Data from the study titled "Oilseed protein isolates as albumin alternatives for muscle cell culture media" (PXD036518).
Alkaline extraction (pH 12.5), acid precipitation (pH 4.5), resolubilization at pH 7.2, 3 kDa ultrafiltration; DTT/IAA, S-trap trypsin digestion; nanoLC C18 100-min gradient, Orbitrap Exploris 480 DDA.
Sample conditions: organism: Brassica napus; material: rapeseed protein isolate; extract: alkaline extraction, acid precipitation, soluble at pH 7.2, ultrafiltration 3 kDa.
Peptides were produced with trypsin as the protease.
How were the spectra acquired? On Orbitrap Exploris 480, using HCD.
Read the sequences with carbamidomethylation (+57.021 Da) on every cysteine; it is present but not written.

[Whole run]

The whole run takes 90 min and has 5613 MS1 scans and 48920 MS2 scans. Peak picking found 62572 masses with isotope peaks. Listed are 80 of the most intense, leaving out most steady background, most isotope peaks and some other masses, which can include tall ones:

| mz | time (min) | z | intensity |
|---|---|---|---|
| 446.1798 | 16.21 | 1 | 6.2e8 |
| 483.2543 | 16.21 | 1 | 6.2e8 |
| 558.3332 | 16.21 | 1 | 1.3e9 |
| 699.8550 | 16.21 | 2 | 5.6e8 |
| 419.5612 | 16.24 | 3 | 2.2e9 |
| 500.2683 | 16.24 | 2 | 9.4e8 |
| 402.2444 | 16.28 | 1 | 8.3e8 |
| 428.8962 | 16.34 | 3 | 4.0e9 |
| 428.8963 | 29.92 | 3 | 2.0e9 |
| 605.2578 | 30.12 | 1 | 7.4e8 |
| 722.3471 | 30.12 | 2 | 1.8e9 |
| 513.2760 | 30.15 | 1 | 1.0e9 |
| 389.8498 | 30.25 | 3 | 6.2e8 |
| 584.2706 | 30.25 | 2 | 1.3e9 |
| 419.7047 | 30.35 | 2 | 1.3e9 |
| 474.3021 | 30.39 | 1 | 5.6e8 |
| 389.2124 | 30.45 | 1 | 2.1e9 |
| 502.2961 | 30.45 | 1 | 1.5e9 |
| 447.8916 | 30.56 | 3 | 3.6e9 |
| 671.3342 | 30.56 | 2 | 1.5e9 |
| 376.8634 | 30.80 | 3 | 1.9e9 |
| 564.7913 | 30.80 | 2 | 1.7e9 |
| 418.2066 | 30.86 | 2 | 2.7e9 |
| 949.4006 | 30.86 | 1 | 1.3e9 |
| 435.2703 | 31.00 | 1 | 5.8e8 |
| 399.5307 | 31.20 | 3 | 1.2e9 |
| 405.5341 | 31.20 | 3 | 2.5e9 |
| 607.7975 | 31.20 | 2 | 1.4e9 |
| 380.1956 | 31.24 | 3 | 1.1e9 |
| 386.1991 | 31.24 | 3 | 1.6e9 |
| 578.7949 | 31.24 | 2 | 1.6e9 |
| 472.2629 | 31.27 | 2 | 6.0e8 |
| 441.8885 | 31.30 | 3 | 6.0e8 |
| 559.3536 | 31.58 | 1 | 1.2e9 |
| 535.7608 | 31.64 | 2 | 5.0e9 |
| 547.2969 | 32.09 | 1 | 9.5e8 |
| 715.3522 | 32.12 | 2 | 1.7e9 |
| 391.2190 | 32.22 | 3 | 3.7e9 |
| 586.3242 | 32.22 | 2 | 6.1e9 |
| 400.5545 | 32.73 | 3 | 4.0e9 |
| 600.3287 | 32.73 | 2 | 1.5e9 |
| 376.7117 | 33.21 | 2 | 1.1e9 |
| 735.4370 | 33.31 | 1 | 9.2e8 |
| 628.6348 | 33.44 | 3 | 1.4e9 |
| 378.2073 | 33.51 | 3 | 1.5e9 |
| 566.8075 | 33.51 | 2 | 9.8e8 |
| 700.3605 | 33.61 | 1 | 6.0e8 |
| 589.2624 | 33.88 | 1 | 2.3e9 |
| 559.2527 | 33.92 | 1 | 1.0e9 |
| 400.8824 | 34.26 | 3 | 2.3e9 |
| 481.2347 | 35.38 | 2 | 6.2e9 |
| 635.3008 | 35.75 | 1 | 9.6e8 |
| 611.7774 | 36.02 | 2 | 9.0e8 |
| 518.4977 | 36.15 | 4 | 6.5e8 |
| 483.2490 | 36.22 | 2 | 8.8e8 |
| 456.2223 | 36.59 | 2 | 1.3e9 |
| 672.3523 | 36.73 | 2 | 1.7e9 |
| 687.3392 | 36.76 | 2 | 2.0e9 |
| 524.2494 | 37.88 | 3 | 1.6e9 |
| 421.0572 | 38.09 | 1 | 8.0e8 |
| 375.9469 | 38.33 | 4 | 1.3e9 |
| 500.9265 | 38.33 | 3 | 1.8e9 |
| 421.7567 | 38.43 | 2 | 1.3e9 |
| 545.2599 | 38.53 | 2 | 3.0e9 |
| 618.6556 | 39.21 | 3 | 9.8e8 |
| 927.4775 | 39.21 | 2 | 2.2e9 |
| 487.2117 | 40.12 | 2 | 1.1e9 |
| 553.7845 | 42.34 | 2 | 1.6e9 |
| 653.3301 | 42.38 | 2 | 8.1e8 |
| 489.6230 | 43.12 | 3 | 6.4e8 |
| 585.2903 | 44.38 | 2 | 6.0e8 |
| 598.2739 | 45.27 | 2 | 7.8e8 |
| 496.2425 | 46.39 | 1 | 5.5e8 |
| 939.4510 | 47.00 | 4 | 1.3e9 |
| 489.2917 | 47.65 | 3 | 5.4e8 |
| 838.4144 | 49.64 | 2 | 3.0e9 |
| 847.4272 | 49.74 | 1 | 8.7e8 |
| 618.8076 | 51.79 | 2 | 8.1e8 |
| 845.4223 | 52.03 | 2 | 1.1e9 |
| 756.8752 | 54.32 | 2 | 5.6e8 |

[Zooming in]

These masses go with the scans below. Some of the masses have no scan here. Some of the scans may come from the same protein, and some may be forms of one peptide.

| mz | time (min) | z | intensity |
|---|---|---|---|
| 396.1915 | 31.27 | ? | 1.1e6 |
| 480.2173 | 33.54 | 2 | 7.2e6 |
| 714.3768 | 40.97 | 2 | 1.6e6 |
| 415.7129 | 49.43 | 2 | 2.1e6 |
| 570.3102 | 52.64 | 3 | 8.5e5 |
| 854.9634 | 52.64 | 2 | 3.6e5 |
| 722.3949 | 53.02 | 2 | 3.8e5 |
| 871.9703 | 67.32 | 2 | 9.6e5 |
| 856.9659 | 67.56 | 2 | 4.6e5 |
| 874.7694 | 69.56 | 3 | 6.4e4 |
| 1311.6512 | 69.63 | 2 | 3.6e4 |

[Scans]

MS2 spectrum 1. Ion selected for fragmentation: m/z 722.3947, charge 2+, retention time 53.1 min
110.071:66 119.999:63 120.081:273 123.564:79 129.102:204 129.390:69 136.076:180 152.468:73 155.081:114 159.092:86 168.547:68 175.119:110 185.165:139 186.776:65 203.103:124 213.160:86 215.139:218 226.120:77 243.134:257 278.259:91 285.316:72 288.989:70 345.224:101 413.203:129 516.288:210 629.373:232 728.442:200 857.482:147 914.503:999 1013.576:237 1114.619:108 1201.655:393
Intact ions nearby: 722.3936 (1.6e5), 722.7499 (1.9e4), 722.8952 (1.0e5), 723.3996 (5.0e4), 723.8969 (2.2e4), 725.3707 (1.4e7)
Labelled peaks: y1 (175.119); y3 (345.224); y5 (516.288); y6 (629.373); y7 (728.442); y8 (857.482); y9 (914.503); y10 (1013.576); y11 (1114.619); y12 (1201.655); b2 (243.134); b4-H2O (413.203); a2 (215.139); VL-CO internal (185.165); VL internal (213.160)
Proposed peptide: IESTVGEVLGNIGR
P(correct): 99%

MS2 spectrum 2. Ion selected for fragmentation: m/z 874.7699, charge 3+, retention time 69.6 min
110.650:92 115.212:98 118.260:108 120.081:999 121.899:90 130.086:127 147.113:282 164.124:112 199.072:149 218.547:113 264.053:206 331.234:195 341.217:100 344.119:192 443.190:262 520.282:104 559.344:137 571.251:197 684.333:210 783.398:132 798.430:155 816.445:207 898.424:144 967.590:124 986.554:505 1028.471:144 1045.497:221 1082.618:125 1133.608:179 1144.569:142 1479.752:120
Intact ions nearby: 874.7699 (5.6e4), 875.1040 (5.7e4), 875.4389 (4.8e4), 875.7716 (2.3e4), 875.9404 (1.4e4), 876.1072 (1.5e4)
Labelled peaks: y1 (147.113); y3 (331.234); y5 (559.344); y7 (816.445); y9 (986.554); y10 (1133.608); b3 (344.119); b4 (443.190); b5 (571.251); b6 (684.333); b7 (783.398); b8 (898.424); b9 (1045.497); b10 (1144.569); y1-NH3 (130.086); y7-H2O (798.430); b9-NH3 (1028.471); VQL internal (341.217); Imm-F (120.081)
Proposed peptide: NNDVQLVDFVESEFLGEQVEAIK
P(correct): 98%

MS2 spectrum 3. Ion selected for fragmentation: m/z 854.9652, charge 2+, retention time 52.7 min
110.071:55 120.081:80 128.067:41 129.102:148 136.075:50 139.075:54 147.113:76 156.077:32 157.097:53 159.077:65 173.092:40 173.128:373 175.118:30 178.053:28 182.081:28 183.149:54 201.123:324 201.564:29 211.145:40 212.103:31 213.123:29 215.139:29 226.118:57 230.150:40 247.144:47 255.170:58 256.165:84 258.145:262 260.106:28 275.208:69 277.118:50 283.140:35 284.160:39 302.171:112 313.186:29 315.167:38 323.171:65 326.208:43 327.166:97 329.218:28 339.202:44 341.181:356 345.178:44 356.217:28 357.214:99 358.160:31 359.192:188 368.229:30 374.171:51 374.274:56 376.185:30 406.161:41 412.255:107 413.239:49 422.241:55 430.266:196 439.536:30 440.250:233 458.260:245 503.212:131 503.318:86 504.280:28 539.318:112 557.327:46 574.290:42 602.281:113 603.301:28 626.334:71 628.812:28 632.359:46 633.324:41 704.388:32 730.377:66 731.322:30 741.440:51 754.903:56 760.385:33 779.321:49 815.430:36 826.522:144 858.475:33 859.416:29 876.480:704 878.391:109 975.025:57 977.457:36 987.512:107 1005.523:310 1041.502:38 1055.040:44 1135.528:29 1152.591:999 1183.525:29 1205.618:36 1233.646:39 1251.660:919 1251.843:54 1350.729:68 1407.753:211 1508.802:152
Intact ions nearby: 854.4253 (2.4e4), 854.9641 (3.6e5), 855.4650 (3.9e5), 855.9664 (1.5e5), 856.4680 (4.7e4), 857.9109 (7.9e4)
Labelled peaks: y1 (147.113); y2 (275.208); y3 (374.274); y4 (503.318); y5 (632.359); y7 (876.480); y8 (1005.523); y9 (1152.591); y10 (1251.660); y10^2 (626.334); y11 (1350.729); y12 (1407.753); y13 (1508.802); y13^2 (754.903); b2 (201.123); b3 (302.171); b4 (359.192); b5 (458.260); b6 (557.327); y1-H2O (129.102); y7-H2O (858.475); y8-H2O (987.512); y10-H2O (1233.646); b3-H2O (284.160); b4-H2O (341.181); b5-H2O (440.250); b6-H2O (539.318); b8-H2O (815.430); a2 (173.128); a5 (430.266); GV internal (157.097); TG internal (159.077); LT internal (215.139); VF internal (247.144); GVV internal (256.165); TGV internal (258.145); FE internal (277.118); EVK-H2O internal (339.202); EVK internal (357.214); EEV internal (358.160); FEP internal (374.171); VFE internal (376.185); FEE internal (406.161); EPFE internal (503.212); PFEEV internal (602.281); PFEEVK internal (730.377); Imm-F (120.081)
Proposed peptide: SLTGVVFEPFEEVKK
P(correct): 99%

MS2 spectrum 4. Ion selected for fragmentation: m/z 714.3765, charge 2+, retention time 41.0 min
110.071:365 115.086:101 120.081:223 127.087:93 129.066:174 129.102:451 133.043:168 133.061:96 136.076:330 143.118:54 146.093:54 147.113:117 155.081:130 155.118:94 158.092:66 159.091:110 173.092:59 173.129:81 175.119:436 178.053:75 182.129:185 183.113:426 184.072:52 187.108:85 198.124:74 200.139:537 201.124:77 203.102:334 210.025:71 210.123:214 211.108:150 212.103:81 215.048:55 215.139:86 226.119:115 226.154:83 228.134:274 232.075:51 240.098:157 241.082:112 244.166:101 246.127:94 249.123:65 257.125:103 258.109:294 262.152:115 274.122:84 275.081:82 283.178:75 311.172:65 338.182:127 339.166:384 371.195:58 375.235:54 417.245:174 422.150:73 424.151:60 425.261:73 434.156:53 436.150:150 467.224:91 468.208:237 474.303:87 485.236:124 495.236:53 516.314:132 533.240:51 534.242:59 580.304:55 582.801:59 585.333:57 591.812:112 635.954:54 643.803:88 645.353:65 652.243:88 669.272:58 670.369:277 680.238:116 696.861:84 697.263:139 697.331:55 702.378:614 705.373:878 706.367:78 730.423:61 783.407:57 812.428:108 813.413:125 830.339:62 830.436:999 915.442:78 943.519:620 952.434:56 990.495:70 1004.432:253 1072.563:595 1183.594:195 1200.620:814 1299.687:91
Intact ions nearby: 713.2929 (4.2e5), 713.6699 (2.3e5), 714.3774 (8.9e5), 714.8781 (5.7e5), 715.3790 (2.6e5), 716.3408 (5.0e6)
Labelled peaks: y1 (175.119); y3 (417.245); y4 (516.314); y5 (645.353); y6 (702.378); y7 (830.436); y8 (943.519); y9 (1072.563); y10 (1200.620); y11 (1299.687); b2 (228.134); b4 (485.236); y1-NH3 (158.092); y7-H2O (812.428); y7-NH3 (813.413); y10-NH3 (1183.594); y10-H2O^2 (591.812); b2-H2O (210.123); b2-NH3 (211.108); b3-H2O (338.182); b3-NH3 (339.166); b4-H2O (467.224); b4-NH3 (468.208); b5-H2O (580.304); a2 (200.139); prec-H2O^2 (705.373); QE-H2O internal (240.098); QE internal (258.109); QEI internal (371.195)
Proposed peptide: QVQEIQGEVLER
P(correct): 99%

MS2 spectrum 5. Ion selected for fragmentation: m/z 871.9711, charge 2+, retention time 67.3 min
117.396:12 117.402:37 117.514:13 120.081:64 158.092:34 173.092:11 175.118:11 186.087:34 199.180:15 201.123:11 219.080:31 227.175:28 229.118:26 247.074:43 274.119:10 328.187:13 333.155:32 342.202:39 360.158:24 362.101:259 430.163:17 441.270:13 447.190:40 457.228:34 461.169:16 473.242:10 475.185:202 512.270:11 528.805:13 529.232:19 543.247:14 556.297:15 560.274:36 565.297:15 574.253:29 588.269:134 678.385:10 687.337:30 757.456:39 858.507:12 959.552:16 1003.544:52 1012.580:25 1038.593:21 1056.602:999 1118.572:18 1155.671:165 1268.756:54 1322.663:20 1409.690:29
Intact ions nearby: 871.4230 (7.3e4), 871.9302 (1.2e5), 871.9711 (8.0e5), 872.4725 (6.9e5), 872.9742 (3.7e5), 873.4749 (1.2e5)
Labelled peaks: y1 (175.118); y7 (757.456); y8 (858.507); y9 (959.552); y10 (1056.602); y10^2 (528.805); y11 (1155.671); y12 (1268.756); b2 (247.074); b3 (362.101); b4 (475.185); b5 (588.269); b6 (687.337); y1-NH3 (158.092); y10-H2O (1038.593); a2 (219.080); a4 (447.190); a5 (560.274); LL-CO internal (199.180); SL internal (201.123); LL internal (227.175); DL internal (229.118); DLL internal (342.202); MDL internal (360.158); DLLV internal (441.270); MDLL internal (473.242)
Proposed peptide: DMDLLVPTTPLTSLAR
P(correct): 99%

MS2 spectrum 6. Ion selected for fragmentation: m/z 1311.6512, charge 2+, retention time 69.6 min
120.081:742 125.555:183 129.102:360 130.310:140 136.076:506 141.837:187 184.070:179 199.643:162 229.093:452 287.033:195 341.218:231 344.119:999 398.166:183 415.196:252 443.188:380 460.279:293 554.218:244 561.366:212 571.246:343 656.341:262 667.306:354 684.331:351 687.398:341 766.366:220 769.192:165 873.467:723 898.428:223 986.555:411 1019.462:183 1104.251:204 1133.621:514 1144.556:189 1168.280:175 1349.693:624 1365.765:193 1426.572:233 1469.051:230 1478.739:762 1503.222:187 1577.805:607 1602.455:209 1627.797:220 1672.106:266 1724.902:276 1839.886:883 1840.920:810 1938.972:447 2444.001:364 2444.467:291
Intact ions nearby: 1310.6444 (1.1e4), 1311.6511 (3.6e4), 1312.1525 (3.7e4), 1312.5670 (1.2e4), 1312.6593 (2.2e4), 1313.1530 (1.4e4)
The same neutral mass as scan 2, in a different charge state and at about the same time. Recurring here: that scan's b3, b4, b5, b6, b8, b10, y9 and y10.
Labelled peaks: y4 (460.279); y6 (687.398); y8 (873.467); y9 (986.555); y10 (1133.621); y12 (1349.693); y13 (1478.739); y14 (1577.805); y16 (1839.886); y17 (1938.972); b2 (229.093); b3 (344.119); b4 (443.188); b5 (571.246); b6 (684.331); b8 (898.428); b10 (1144.556); y1-H2O (129.102); b5-NH3 (554.218); b6-NH3 (667.306); b7-NH3 (766.366); a4 (415.196); VQL internal (341.218); Imm-F (120.081)
Proposed peptide: NNDVQLVDFVESEFLGEQVEAIK
P(correct): 99%

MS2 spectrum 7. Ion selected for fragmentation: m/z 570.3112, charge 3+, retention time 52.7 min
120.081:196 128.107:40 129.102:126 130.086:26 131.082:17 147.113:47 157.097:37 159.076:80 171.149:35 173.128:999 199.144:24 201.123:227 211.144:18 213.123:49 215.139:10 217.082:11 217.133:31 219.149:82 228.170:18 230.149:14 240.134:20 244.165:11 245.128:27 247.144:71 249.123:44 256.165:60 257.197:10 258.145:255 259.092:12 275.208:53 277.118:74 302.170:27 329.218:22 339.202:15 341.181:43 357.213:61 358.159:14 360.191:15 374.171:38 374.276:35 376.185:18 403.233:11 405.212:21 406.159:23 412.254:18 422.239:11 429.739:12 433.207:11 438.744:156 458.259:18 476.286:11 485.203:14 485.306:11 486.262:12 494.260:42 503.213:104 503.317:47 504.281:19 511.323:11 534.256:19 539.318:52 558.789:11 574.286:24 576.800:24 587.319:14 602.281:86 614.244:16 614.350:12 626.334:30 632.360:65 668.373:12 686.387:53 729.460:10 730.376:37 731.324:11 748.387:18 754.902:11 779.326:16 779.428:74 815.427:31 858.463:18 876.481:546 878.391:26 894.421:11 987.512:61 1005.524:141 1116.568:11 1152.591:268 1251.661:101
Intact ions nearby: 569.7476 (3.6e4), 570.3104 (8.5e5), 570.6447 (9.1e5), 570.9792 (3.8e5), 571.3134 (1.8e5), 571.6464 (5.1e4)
Same neutral mass as scan 3, in a different charge state and at about the same time. Recurring here: that scan's y4, y5, y7, y8, y9, y10, y10^2 and y13^2.
Labelled peaks: y1 (147.113); y2 (275.208); y3 (374.276); y4 (503.317); y5 (632.360); y6 (779.428); y7 (876.481); y7^2 (438.744); y8 (1005.524); y9 (1152.591); y9^2 (576.800); y10 (1251.661); y10^2 (626.334); y13^2 (754.902); b2 (201.123); b3 (302.170); b5 (458.259); y1-H2O (129.102); y1-NH3 (130.086); y2-H2O (257.197); y4-H2O (485.306); y5-H2O (614.350); y7-H2O (858.463); y7-H2O^2 (429.739); y8-H2O (987.512); y8-H2O^2 (494.260); b4-H2O (341.181); b6-H2O (539.318); b7-H2O (686.387); b8-H2O (815.427); a2 (173.128); TG-CO internal (131.082); GV internal (157.097); TG internal (159.076); VV-CO internal (171.149); VV internal (199.144); LT internal (215.139); PF-CO internal (217.133); VF-CO internal (219.149); VK internal (228.170); TGV-H2O internal (240.134); PF internal (245.128); VF internal (247.144); FE-CO internal (249.123); GVV internal (256.165); TGV internal (258.145); EE internal (259.092); FE internal (277.118); EVK-H2O internal (339.202); EVK internal (357.213); EEV internal (358.159); FEP internal (374.171); VFE internal (376.185); GVVF internal (403.233); FEE internal (406.159); EPFE internal (503.213); PFEEV internal (602.281); PFEEVK internal (730.376); Imm-F (120.081)
Proposed peptide: SLTGVVFEPFEEVKK
P(correct): 99%

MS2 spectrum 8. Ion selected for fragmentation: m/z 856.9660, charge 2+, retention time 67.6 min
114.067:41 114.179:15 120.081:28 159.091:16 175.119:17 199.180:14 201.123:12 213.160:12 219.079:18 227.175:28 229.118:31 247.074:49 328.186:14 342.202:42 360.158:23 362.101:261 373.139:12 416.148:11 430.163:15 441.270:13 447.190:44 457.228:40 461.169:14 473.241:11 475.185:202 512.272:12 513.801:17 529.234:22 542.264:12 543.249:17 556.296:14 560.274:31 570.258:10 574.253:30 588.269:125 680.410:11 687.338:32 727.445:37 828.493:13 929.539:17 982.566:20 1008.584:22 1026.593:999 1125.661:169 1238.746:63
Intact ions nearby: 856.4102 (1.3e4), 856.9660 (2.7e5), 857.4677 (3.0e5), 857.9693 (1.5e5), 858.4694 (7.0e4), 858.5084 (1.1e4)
Labelled peaks: y1 (175.119); y7 (727.445); y8 (828.493); y9 (929.539); y10 (1026.593); y10^2 (513.801); y11 (1125.661); y12 (1238.746); b2 (247.074); b3 (362.101); b4 (475.185); b5 (588.269); b6 (687.338); y10-H2O (1008.584); b5-H2O (570.258); a2 (219.079); a4 (447.190); a5 (560.274); LL-CO internal (199.180); SL internal (201.123); LV internal (213.160); LL internal (227.175); DL internal (229.118); DLL internal (342.202); MDL internal (360.158); DLLV internal (441.270); MDLL internal (473.241)
Proposed peptide: DMDLLVPTTPLASLAR
P(correct): 99%

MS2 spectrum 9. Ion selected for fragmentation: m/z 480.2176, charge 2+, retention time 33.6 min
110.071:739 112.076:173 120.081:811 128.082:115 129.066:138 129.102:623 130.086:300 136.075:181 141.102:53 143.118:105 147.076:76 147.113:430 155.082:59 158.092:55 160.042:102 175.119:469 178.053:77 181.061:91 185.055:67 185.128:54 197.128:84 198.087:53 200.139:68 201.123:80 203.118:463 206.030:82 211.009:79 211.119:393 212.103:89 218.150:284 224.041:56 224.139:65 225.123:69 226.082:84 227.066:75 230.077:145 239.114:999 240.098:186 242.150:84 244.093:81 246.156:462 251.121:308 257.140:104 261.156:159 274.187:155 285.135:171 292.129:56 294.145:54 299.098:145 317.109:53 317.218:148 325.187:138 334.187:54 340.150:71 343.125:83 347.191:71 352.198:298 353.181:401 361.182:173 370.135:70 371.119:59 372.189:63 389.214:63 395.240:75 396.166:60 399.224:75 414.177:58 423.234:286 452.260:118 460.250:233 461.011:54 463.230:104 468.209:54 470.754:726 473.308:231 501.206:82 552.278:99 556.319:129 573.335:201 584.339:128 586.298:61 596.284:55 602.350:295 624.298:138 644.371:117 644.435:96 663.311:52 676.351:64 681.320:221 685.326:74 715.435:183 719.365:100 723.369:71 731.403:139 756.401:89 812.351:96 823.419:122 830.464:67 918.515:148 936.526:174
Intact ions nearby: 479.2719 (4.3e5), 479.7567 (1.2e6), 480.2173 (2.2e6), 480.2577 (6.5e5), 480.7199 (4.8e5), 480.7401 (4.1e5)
Labelled peaks: y1 (147.113); y2 (261.156); y3 (389.214); y4 (552.278); y5 (681.320); y1-H2O (129.102); y1-NH3 (130.086); y3-NH3 (372.189); y5-H2O (663.311); a2 (251.121); Imm-F (120.081); Imm-Y (136.075)
Proposed peptide: FMEYQNK
P(correct): 99%

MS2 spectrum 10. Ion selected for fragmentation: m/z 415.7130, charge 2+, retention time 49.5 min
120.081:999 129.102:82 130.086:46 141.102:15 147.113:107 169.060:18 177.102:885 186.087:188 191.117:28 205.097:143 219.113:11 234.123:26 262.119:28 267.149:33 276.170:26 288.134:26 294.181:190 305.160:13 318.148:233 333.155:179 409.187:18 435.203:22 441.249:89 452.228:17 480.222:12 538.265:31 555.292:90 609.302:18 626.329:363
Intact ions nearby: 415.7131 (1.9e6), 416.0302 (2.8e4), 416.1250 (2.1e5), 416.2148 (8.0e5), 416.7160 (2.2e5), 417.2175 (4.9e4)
Labelled peaks: y1 (147.113); y2 (294.181); y3 (441.249); y4 (555.292); y5 (626.329); b2 (205.097); y1-H2O (129.102); y1-NH3 (130.086); y2-H2O (276.170); y4-NH3 (538.265); y5-NH3 (609.302); a2 (177.102); AN internal (186.087); FA-CO internal (191.117); FA internal (219.113); NF-CO internal (234.123); NF internal (262.119); FAN internal (333.155); NFF internal (409.187); FANF internal (480.222); Imm-F (120.081)
Proposed peptide: GFANFFK
P(correct): 99%

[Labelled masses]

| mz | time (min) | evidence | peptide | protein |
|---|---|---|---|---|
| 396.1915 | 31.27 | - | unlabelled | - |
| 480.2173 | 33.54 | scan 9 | FMEYQNK | Ferritin (A0A078F287) |
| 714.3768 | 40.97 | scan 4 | QVQEIQGEVLER | BnaCnng14650D protein (A0A078IDR1) |
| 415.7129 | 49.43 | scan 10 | GFANFFK | Ferritin (A0A078F287) |
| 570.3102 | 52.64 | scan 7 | SLTGVVFEPFEEVKK | Ferritin (A0A078F287) |
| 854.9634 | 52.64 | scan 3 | SLTGVVFEPFEEVKK | Ferritin (A0A078F287) |
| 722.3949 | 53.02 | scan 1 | IESTVGEVLGNIGR | BnaCnng14650D protein (A0A078IDR1) |
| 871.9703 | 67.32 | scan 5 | DMDLLVPTTPLTSLAR | Ferritin (A0A078F287) |
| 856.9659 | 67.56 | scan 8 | DMDLLVPTTPLASLAR | a variant or close relative of Ferritin (A0A078F287) |
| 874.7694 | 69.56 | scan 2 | NNDVQLVDFVESEFLGEQVEAIK | Ferritin (A0A078F287) |
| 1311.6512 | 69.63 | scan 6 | NNDVQLVDFVESEFLGEQVEAIK | Ferritin (A0A078F287) |

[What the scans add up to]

- Scans 1 and 4: 2 peptides of BnaCnng14650D protein (BnaCnng14650D, A0A078IDR1). These scans cover residues 91-104 and 112-123 of its 201 residues.
- Scans 2, 3, 5, 6, 7, 8, 9 and 10: 6 peptides of Ferritin (BnaA05g27910D, A0A078F287) or of its close relatives.